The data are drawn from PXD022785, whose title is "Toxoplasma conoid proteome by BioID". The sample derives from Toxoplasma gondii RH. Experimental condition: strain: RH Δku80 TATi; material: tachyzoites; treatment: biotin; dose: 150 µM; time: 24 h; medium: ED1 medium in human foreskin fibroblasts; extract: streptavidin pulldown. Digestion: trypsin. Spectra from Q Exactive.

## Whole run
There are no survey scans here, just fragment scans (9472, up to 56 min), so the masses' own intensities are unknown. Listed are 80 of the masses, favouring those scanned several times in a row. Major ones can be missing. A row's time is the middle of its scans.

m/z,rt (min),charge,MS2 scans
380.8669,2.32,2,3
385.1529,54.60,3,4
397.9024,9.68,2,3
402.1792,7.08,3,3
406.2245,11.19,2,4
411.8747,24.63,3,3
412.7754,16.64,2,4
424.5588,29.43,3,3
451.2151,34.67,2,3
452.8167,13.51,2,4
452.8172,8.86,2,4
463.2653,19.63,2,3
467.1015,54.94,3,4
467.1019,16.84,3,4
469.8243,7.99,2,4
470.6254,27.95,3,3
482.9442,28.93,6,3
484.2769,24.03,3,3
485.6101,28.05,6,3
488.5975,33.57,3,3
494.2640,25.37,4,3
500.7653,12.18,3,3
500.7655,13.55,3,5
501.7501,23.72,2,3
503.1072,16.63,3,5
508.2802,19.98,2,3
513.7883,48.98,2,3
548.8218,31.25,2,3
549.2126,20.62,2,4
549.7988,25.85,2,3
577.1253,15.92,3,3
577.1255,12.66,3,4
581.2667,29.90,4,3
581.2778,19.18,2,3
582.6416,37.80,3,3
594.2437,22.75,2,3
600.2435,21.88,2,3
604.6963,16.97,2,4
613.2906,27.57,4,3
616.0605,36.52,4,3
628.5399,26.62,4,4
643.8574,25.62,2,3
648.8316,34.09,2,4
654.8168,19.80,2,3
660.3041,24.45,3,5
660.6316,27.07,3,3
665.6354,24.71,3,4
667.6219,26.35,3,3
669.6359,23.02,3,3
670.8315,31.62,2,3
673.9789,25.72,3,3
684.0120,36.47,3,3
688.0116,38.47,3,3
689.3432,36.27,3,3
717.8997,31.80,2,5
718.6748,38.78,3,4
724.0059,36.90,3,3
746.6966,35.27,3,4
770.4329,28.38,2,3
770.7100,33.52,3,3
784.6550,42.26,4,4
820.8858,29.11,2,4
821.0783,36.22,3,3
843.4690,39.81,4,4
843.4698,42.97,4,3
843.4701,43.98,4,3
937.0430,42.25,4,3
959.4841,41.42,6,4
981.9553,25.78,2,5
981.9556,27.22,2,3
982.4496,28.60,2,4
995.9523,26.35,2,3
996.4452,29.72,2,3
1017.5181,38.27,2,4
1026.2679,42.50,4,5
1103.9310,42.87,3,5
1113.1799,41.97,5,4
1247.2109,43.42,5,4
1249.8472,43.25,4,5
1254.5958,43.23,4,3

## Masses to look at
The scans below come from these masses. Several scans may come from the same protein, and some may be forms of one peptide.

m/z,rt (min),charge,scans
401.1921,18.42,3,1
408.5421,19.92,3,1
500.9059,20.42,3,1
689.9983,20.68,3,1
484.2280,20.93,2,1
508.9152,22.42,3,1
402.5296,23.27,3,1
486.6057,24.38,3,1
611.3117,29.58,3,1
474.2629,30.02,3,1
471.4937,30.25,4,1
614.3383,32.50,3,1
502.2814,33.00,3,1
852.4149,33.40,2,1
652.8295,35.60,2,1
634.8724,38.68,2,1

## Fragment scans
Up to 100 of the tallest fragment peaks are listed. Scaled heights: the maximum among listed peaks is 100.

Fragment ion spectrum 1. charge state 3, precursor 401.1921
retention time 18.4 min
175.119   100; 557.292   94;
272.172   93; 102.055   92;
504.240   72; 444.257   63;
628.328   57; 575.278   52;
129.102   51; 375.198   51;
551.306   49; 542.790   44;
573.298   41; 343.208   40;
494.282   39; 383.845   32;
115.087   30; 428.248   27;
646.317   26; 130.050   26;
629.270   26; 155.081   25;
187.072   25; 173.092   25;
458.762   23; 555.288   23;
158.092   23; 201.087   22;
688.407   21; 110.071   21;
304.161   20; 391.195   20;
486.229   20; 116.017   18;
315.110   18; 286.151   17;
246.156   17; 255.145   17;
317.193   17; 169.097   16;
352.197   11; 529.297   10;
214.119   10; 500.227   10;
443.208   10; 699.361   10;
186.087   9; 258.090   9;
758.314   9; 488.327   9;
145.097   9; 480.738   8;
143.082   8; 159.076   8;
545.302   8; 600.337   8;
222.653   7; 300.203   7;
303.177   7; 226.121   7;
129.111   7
Interpretation: KGPC(cam)GEETAPR
Estimated confidence: 99%
From: Kelch motif domain-containing protein (BN1205_019490, V4Z7K5)
Annotation:
175.119: y1
272.172: y2
102.055: E immonium
444.257: y4
573.298: y5
343.208: y3
629.270: b6
555.288: y5-H2O
158.092: y1-NH3
315.110: internal-GPC(cam)
255.145: y2-NH3
169.097: b2-NH3
214.119: y4-NH3²⁺
500.227: b5
443.208: b4
758.314: b7

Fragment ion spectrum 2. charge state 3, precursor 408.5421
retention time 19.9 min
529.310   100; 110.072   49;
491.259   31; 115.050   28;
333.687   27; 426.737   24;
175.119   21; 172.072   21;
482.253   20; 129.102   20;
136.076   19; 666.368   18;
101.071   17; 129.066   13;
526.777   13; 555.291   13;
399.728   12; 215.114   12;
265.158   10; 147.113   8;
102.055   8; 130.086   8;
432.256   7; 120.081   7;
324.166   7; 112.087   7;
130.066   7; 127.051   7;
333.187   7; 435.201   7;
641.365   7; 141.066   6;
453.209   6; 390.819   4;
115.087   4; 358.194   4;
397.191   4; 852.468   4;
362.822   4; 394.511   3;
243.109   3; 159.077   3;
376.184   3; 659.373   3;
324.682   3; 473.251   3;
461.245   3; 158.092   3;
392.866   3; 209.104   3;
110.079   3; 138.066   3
Interpretation: GGGAESVHPVTGR
Estimated confidence: 99%
From: Translation initiation factor eIF2B subunit delta (BN1205_056215, A0A0F7UPR4)
Annotation:
529.310: y5
110.072: H immonium
491.259: y9²⁺
115.050: b2
333.687: y6²⁺
426.737: y8²⁺
175.119: y1
172.072: b3
482.253: y9-H2O²⁺
666.368: y6
101.071: internal-GA-CO
129.066: internal-GA
526.777: y10²⁺
555.291: y11²⁺
215.114: y2-NH3
265.158: y5²⁺
102.055: E immonium
432.256: y4
324.166: internal-SVH
112.087: R-NH3 immonium
333.187: y3
141.066: internal-TG-H2O
453.209: internal-ESVH
852.468: y8
243.109: b4
159.077: internal-TG
324.682: y6-H2O²⁺
158.092: y1-NH3

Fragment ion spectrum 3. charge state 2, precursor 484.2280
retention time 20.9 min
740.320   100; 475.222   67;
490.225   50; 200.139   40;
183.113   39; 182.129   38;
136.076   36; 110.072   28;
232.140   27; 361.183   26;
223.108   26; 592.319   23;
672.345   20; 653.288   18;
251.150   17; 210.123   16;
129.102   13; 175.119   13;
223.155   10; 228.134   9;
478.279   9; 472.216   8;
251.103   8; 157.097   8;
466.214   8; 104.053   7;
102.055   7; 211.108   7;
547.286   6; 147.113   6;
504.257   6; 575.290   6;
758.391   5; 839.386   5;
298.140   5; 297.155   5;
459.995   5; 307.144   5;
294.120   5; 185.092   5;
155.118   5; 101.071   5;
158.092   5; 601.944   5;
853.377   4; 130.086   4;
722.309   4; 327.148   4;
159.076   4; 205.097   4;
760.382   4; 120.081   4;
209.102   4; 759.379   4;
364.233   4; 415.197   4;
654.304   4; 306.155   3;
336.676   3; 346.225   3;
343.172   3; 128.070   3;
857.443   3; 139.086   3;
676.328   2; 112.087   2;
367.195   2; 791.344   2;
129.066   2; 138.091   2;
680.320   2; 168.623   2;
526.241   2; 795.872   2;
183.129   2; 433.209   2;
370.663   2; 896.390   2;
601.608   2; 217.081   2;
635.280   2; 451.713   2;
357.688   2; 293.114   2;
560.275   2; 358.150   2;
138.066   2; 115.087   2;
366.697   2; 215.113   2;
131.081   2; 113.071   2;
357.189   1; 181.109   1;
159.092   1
Interpretation: QVSYEEGR
Estimated confidence: 99%
From: a variant or close relative of RAS small GTpase, putative (BN1205_031110, A0A0F7V3L5)
Annotation:
740.320: y6
475.222: prec-H2O²⁺
490.225: y4
200.139: a2
136.076: Y immonium
232.140: y2
361.183: y3
223.108: internal-SY-CO
653.288: y5
210.123: b2-H2O
175.119: y1
228.134: b2
472.216: y4-H2O
251.103: internal-SY
102.055: E immonium
211.108: b2-NH3
839.386: y7
298.140: b3-NH3
297.155: b3-H2O
101.071: a1
158.092: y1-NH3
722.309: y6-H2O
327.148: y5²⁺
343.172: y3-H2O
112.087: R-NH3 immonium
370.663: y6²⁺
635.280: y5-H2O
293.114: internal-YE
215.113: y2-NH3
Looks chimeric with: HLINNPSPAHGYK, 3+, precursor 483.25. Ions: y1 147.113, b2 251.150, b3 364.233, y3 367.195, b4 478.279, y4 504.257, y5 575.290, b5 592.319, y6 672.345, y7 759.379

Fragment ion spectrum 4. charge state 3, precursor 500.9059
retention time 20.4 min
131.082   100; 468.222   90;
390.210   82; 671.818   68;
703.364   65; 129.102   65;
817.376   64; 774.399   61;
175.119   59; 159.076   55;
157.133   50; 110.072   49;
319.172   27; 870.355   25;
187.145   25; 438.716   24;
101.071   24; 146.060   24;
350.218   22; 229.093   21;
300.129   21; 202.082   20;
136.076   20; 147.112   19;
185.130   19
Interpretation: SAAESHATDLQASGR
Estimated confidence: 90%
From: Peptidase, M50 family protein (BN1205_080420, B9Q199)
Annotation:
131.082: a2
390.210: y4
671.818: y13²⁺
175.119: y1
159.076: b2
110.072: H immonium
319.172: y3
870.355: b9
101.071: Q immonium

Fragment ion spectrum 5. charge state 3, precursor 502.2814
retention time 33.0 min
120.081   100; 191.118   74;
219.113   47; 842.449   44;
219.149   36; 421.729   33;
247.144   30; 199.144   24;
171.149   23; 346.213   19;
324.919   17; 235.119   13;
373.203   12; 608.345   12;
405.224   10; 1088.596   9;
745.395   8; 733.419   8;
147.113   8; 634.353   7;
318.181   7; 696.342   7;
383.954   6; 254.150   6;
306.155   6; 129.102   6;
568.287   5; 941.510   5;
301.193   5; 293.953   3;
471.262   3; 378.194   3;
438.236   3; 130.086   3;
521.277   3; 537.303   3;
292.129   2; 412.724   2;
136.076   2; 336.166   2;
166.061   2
Interpretation: AFVVFVPHAVYQK
Estimated confidence: 99%
From: 40S ribosomal protein S7 (BN1205_092410, B9PNL1)
Annotation:
120.081: F immonium
191.118: a2
219.113: b2
842.449: y7
219.149: internal-FV-CO
421.729: y7²⁺
247.144: internal-FV
199.144: internal-VV
171.149: internal-VV-CO
346.213: internal-FVV
235.119: internal-PH
373.203: y6²⁺
608.345: y5
405.224: internal-VPHA
1088.596: y9
745.395: y6
147.113: y1
318.181: b3
696.342: internal-PHAVYQ
306.155: internal-PHA
129.102: y1-H2O
568.287: internal-PHAVY
941.510: y8
471.262: y8²⁺
438.236: y3
130.086: y1-NH3
537.303: y4
292.129: internal-YQ
136.076: Y immonium

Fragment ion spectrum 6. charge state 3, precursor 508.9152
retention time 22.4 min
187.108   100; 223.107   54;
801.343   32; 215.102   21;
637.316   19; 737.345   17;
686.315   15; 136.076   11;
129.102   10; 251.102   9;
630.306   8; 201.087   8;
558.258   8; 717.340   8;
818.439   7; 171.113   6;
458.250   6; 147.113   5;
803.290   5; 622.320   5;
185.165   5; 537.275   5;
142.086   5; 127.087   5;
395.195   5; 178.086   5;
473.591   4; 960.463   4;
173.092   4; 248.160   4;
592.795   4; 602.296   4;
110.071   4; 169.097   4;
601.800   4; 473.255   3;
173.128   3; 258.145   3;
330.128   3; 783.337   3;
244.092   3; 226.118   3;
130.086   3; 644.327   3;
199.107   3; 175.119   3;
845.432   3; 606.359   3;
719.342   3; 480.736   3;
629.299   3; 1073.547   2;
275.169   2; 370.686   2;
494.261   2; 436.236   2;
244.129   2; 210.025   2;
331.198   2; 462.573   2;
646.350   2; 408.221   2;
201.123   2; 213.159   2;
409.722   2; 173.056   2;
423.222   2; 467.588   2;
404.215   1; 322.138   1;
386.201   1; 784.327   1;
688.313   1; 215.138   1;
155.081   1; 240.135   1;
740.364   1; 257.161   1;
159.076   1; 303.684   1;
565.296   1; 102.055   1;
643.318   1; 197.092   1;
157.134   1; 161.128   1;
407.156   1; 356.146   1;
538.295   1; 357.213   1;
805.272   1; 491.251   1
Interpretation: SYAEIDKSPEEQK at M+1
Estimated confidence: 99%
From: Elongation factor Tu (BN1205_072470, B9PLT1)
Annotation:
223.107: a2
637.316: y11²⁺
136.076: Y immonium
129.102: y1-H2O
251.102: b2
630.306: y5
717.340: y6
147.113: y1
537.275: y9²⁺
395.195: b7-H2O²⁺
960.463: y8
592.795: y10-H2O²⁺
602.296: y10²⁺ M+1
601.800: y10²⁺
258.145: y2-NH3
130.086: y1-NH3
845.432: y7
480.736: y8²⁺
1073.547: y9
275.169: y2
423.222: y7²⁺
404.215: y3
322.138: b3
386.201: y3-H2O
257.161: y2-H2O
102.055: E immonium
356.146: internal-PEE
357.213: internal-IDK

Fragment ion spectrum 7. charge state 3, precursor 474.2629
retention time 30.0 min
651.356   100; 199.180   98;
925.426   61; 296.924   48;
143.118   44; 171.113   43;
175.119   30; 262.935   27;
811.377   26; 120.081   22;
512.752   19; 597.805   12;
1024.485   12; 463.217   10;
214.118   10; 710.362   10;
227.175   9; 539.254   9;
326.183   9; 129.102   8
Interpretation: LIGIVNC(cam)PELHR
Estimated confidence: 99%
From: HEAT repeat-containing protein (BN1205_037700, A0A0F7V611)
Annotation:
651.356: y5
199.180: a2
925.426: y7
143.118: internal-IG-CO
171.113: internal-IG
175.119: y1
811.377: y6
512.752: y8²⁺
597.805: y10²⁺
1024.485: y8
463.217: y7²⁺
214.118: internal-VN
227.175: b2
326.183: y5²⁺

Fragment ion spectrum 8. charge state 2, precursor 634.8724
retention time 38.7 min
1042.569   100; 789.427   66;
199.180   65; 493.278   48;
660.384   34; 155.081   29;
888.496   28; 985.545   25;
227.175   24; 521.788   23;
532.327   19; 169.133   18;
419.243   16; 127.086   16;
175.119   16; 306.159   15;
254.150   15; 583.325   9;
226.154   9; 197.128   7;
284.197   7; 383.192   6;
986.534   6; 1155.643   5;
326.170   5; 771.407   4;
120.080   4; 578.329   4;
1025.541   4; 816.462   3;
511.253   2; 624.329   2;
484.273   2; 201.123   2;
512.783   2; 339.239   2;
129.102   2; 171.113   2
Interpretation: LLGPVEQILMR
Estimated confidence: 99%
From: cAMP-dependent protein kinase regulatory subunit (BN1205_089740, A0A0F7UTU3)
Annotation:
1042.569: y9
789.427: y6
199.180: a2
493.278: y8²⁺
660.384: y5
155.081: internal-GP
888.496: y7
985.545: y8
227.175: b2
521.788: y9²⁺
532.327: y4
169.133: internal-PV-CO
419.243: y3
127.086: internal-GP-CO
175.119: y1
306.159: y2
254.150: internal-GPV
197.128: internal-PV
284.197: b3
383.192: internal-GPVE
1155.643: y10
326.170: internal-PVE
578.329: y10²⁺
1025.541: y9-NH3
484.273: y8-H2O²⁺
512.783: y9-H2O²⁺
171.113: internal-LG

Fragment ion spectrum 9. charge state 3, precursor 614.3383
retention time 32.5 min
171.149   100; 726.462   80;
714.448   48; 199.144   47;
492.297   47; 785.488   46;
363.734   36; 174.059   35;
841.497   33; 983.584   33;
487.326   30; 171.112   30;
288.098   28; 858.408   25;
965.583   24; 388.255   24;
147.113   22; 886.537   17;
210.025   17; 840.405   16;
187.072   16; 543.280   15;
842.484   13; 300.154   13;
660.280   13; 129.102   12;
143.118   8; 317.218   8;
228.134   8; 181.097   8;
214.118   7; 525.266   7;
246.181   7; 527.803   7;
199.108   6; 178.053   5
Interpretation: VVGTGELSDPTAVQVAAVK
Estimated confidence: 99%
From: Uncharacterized protein (BN1205_024410, B6KJJ4)
Annotation:
171.149: a2
714.448: y7
199.144: b2
492.297: y10²⁺
785.488: y8
983.584: y10
487.326: y5
171.112: internal-AV
858.408: b9
965.583: y10-H2O
388.255: y4
147.113: y1
886.537: y9
840.405: b9-H2O
187.072: internal-GE
543.280: b6
300.154: internal-GEL
129.102: y1-H2O
143.118: internal-AV-CO
317.218: y3
228.134: internal-VQ
181.097: internal-PT-H2O
525.266: b6-H2O
246.181: y2
199.108: internal-PT

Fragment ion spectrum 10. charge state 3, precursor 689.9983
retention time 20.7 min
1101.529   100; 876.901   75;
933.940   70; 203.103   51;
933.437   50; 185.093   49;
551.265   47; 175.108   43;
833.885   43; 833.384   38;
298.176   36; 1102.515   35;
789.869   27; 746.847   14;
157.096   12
Interpretation: TTLSSSSTTTPGGNQDTKRE
Estimated confidence: 90%
From: Uncharacterized protein (BN1205_033845, A0A125YN58)
Annotation:
1101.529: y10
876.901: y17²⁺
933.940: y18²⁺ M+1
203.103: b2
933.437: y18²⁺
185.093: b2-H2O
551.265: y10²⁺
175.108: a2
833.885: y16²⁺ M+1
833.384: y16²⁺
298.176: b3-H2O
789.869: y15²⁺

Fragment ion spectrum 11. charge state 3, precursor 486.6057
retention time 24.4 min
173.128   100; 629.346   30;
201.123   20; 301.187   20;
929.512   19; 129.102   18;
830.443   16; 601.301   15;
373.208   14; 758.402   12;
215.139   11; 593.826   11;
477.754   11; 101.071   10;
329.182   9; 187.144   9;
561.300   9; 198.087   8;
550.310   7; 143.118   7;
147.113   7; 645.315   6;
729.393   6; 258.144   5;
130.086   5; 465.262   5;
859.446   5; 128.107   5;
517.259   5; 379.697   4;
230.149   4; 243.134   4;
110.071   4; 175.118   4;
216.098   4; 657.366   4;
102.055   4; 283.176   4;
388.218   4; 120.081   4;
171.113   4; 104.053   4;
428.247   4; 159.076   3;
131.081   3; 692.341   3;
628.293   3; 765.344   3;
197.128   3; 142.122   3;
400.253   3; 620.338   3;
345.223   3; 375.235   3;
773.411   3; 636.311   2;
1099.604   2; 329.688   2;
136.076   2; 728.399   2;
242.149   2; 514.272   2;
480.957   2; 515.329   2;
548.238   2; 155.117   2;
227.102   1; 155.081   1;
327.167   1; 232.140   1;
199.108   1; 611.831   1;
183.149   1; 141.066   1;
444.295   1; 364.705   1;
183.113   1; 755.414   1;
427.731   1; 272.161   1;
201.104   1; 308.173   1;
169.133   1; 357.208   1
Interpretation: TVASGIVTKPMPEK
Estimated confidence: 99%
From: Elongation factor Tu (BN1205_072470, B9PLT1)
Annotation:
173.128: a2
629.346: y12²⁺
201.123: b2
929.512: y8
129.102: y1-H2O
830.443: y7
601.301: y5
373.208: y3
593.826: y11²⁺
329.182: internal-ASGI
198.087: internal-ASG-H2O
550.310: y10²⁺
143.118: internal-VA-CO
147.113: y1
729.393: y6
258.144: y2-H2O
130.086: y1-NH3
465.262: y8²⁺
230.149: internal-TK
216.098: internal-ASG
102.055: E immonium
171.113: internal-VA
104.053: M immonium
159.076: internal-AS
131.081: internal-AS-CO
620.338: y12-H2O²⁺
1099.604: y10
227.102: internal-PE
199.108: internal-PE-CO
141.066: internal-AS-H2O
183.113: b2-H2O
272.161: b3

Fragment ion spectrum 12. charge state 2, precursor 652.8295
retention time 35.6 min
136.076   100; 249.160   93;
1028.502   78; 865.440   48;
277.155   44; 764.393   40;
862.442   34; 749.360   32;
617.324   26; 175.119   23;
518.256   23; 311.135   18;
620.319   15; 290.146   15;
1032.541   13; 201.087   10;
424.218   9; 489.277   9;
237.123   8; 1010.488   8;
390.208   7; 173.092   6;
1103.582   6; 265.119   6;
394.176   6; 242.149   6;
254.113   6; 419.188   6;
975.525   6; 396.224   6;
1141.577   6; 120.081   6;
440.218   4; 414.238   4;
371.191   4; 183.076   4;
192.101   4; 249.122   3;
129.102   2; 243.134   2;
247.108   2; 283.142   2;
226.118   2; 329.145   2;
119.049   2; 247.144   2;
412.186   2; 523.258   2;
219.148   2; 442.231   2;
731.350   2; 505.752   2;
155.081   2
Interpretation: YLYTFVVEDR
Estimated confidence: 99%
From: 60S ribosomal protein L38 (BN1205_024500, B9PGY7)
Annotation:
136.076: Y immonium
249.160: a2
1028.502: y8
865.440: y7
277.155: b2
764.393: y6
617.324: y5
175.119: y1
518.256: y4
290.146: y2
424.218: y7-H2O²⁺
237.123: internal-YT-CO
1010.488: y8-H2O
265.119: internal-YT
394.176: internal-YTF-H2O
419.188: y3
120.081: F immonium
440.218: b3
249.122: internal-TF
247.108: internal-YT-H2O
247.144: internal-FV
412.186: internal-YTF
523.258: b4-H2O
219.148: internal-FV-CO
505.752: y8-H2O²⁺
Looks chimeric with: EAAGLLEMVSQR, 2+, precursor 652.34. Ions: b2 201.087, b4 329.145, y3 390.208, b5 442.231, y4 489.277, y5 620.319, y6 749.360, y7 862.442, y8 975.525, y10 1103.582

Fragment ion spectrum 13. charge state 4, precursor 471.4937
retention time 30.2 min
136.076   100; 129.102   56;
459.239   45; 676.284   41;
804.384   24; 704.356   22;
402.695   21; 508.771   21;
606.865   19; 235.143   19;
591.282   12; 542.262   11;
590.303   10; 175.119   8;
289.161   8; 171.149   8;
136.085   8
Interpretation: KFEADLYVLKEEEGGR
Estimated confidence: 99%
From: Elongation factor Tu (BN1205_072470, B9PLT1)
Annotation:
136.076: Y immonium
459.239: y8²⁺
676.284: y6
804.384: y7
704.356: b6
402.695: y7²⁺
508.771: y9²⁺
591.282: b5
590.303: y10²⁺
175.119: y1
289.161: y3

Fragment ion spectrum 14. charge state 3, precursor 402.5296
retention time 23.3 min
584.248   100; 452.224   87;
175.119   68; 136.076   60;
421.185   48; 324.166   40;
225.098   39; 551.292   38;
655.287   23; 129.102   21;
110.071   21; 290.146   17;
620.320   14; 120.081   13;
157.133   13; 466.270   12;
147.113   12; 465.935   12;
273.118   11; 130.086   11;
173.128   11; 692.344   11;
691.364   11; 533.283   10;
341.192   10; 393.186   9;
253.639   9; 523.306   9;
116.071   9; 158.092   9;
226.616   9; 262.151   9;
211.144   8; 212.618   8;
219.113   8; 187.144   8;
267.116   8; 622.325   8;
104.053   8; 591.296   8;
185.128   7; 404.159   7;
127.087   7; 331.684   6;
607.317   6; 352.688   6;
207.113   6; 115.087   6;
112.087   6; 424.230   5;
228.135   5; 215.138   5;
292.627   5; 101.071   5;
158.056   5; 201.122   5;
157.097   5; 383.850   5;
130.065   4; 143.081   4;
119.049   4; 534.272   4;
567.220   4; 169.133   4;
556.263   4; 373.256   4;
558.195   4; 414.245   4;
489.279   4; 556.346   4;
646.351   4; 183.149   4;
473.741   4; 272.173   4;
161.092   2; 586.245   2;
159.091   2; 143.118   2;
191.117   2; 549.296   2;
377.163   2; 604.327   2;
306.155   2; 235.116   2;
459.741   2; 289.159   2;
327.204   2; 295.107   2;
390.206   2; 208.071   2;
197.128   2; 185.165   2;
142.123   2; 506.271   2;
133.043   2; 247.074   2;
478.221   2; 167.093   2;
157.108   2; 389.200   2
Interpretation: SHVQVAYMDR
Estimated confidence: 99%
From: cAMP-dependent protein kinase regulatory subunit (BN1205_089740, A0A0F7UTU3)
Annotation:
584.248: y4
452.224: b4
175.119: y1
136.076: Y immonium
421.185: y3
324.166: b3
225.098: b2
551.292: b5
655.287: y5
110.071: H immonium
290.146: y2
273.118: y2-NH3
533.283: b5-H2O
158.092: y1-NH3
226.616: b4²⁺
622.325: b6
104.053: M immonium
404.159: y3-NH3
112.087: R-NH3 immonium
424.230: a4
228.135: internal-VQ
292.627: y4²⁺
101.071: Q immonium
567.220: y4-NH3
306.155: b3-H2O
327.204: internal-VQV
247.074: internal-MD
157.108: y1-H2O

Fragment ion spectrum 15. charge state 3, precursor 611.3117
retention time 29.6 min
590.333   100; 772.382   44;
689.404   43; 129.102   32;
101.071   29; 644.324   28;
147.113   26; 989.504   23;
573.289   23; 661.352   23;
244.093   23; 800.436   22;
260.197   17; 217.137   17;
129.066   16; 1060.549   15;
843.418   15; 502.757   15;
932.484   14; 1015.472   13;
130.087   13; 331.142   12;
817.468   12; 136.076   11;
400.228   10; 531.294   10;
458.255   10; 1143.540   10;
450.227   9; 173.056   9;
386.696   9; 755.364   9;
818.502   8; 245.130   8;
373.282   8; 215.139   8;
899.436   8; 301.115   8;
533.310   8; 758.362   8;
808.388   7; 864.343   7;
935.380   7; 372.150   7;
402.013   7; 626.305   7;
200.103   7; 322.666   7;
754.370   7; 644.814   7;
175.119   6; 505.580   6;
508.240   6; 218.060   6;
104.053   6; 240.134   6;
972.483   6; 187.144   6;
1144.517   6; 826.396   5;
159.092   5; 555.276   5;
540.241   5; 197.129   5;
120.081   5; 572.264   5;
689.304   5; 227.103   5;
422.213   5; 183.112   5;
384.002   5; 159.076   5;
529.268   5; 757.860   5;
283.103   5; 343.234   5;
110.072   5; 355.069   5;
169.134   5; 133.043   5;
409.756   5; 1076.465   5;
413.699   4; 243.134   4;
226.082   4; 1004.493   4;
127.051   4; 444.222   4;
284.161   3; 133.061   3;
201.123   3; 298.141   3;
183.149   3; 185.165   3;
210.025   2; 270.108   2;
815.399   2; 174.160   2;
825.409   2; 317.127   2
Interpretation: KTLDDAQAGDQVGC(cam)LLK
Estimated confidence: 99%
From: Elongation factor Tu (BN1205_072470, B9PLT1)
Annotation:
590.333: y5
772.382: b7
689.404: y6
129.102: y1-H2O
101.071: Q immonium
644.324: b6
147.113: y1
989.504: y9
573.289: b5
244.093: internal-DQ
800.436: y7-NH3
260.197: y2
129.066: internal-AG
1060.549: y10
843.418: b8
932.484: y8
1015.472: b10
130.087: y1-NH3
331.142: internal-GC(cam)L
817.468: y7
458.255: b4
1143.540: b11
173.056: internal-GD
386.696: b7²⁺
755.364: b7-NH3
373.282: y3
215.139: internal-TL
301.115: internal-GDQ
533.310: y4
372.150: internal-QAGD
626.305: b6-H2O
200.103: internal-AQ
322.666: b6²⁺
754.370: b7-H2O
508.240: b10²⁺
218.060: internal-GC(cam)
972.483: y9-NH3
187.144: y3²⁺
826.396: b8-NH3
555.276: b5-H2O
197.129: internal-TL-H2O
572.264: b11²⁺
422.213: b8²⁺
343.234: b3
133.043: C(cam) immonium
413.699: b8-NH3²⁺
825.409: b8-H2O
317.127: internal-VGC(cam)

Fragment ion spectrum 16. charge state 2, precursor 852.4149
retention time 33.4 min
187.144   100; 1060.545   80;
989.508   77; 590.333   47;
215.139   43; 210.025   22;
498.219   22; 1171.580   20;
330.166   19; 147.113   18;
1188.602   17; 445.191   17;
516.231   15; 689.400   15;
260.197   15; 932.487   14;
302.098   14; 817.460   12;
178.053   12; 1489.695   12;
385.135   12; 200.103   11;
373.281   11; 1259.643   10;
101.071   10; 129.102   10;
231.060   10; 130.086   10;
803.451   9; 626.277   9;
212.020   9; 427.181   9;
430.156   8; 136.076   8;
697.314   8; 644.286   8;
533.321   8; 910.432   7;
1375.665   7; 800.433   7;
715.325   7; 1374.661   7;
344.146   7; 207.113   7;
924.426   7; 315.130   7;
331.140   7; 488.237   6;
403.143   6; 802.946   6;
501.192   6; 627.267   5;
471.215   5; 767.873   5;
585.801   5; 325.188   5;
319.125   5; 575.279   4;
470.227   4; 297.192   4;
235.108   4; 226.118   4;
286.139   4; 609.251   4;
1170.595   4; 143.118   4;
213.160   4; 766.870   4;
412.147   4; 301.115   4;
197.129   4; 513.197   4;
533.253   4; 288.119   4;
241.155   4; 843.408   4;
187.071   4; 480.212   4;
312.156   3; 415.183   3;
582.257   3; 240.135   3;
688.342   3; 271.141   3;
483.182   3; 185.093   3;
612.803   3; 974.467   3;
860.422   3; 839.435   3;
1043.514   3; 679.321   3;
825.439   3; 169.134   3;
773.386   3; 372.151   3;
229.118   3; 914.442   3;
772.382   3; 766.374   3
Against scan 15, the neutral mass is about 128.10 Da lighter. Recurring here: that scan's y2, y3, y5, y6, y7, y8, y9 and y10. Shifted by that mass: scan 15's b3 to 215.139 (b2 here), b4 to 330.166 (b3 here), b5 to 445.191 (b4 here), b6 to 516.231 (b5 here), b7 to 644.286 (b6 here).
Interpretation: TLDDAQAGDQVGC(cam)LLK
Estimated confidence: 99%
From: Elongation factor Tu (BN1205_072470, B9PLT1)
Annotation:
187.144: a2
1060.545: y10
989.508: y9
590.333: y5
215.139: b2
498.219: b5-H2O
1171.580: y11-NH3
330.166: b3
147.113: y1
1188.602: y11
445.191: b4
516.231: b5
689.400: y6
260.197: y2
932.487: y8
302.098: internal-DDA
817.460: y7
1489.695: y14
200.103: internal-AQ
373.281: y3
1259.643: y12
101.071: Q immonium
129.102: y1-H2O
231.060: internal-DD
130.086: y1-NH3
626.277: b6-H2O
427.181: b4-H2O
430.156: internal-DDAQ
697.314: b7-H2O
644.286: b6
1375.665: y13 M+1
800.433: y7-NH3
715.325: b7
1374.661: y13
344.146: internal-LDD
315.130: internal-DAQ
488.237: a5
627.267: b6-NH3
585.801: y11-H2O²⁺
1170.595: y11-H2O
301.115: internal-GDQ
197.129: b2-H2O
843.408: prec-H2O²⁺
187.071: internal-DA
312.156: b3-H2O
415.183: internal-LDDA
271.141: internal-AQA
1043.514: y10-NH3
679.321: y13-NH3²⁺
372.151: internal-QAGD
229.118: internal-LD

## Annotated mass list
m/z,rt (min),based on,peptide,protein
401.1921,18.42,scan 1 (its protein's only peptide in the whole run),KGPC(cam)GEETAPR,Kelch motif domain-containing protein (V4Z7K5) (rests on one peptide)
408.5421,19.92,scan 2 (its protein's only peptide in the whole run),GGGAESVHPVTGR,Translation initiation factor eIF2B subunit delta (A0A0F7UPR4) (rests on one peptide)
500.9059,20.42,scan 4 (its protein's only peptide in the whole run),SAAESHATDLQASGR,"Peptidase, M50 family protein (B9Q199) (rests on one peptide)"
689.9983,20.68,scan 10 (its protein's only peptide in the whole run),TTLSSSSTTTPGGNQDTKRE,Uncharacterized protein (A0A125YN58) (rests on one peptide)
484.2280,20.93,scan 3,QVSYEEGR,"a variant or close relative of RAS small GTpase, putative (A0A0F7V3L5)"
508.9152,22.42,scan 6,SYAEIDKSPEEQK at M+1,Elongation factor Tu (B9PLT1)
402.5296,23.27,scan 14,SHVQVAYMDR,cAMP-dependent protein kinase regulatory subunit (A0A0F7UTU3)
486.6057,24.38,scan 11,TVASGIVTKPMPEK,Elongation factor Tu (B9PLT1)
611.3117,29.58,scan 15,KTLDDAQAGDQVGC(cam)LLK,Elongation factor Tu (B9PLT1)
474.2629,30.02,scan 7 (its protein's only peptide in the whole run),LIGIVNC(cam)PELHR,HEAT repeat-containing protein (A0A0F7V611) (rests on one peptide)
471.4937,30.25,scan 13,KFEADLYVLKEEEGGR,Elongation factor Tu (B9PLT1)
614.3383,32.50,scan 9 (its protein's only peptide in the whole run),VVGTGELSDPTAVQVAAVK,Uncharacterized protein (B6KJJ4) (rests on one peptide)
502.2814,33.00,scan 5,AFVVFVPHAVYQK,40S ribosomal protein S7 (B9PNL1)
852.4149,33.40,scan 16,TLDDAQAGDQVGC(cam)LLK,Elongation factor Tu (B9PLT1)
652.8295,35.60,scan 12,YLYTFVVEDR,60S ribosomal protein L38 (B9PGY7)
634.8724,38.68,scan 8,LLGPVEQILMR,cAMP-dependent protein kinase regulatory subunit (A0A0F7UTU3)

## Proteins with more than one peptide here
- Scans 6, 11, 13, 15 and 16: 5 peptides of Elongation factor Tu (BN1205_072470, B9PLT1). These scans cover residues 199-211, 420-436, 460-475 and 539-552 of its 552 residues.
- Scans 8 and 14: 2 peptides of cAMP-dependent protein kinase regulatory subunit (BN1205_089740, A0A0F7UTU3). These scans cover residues 339-348 and 354-364 of its 385 residues.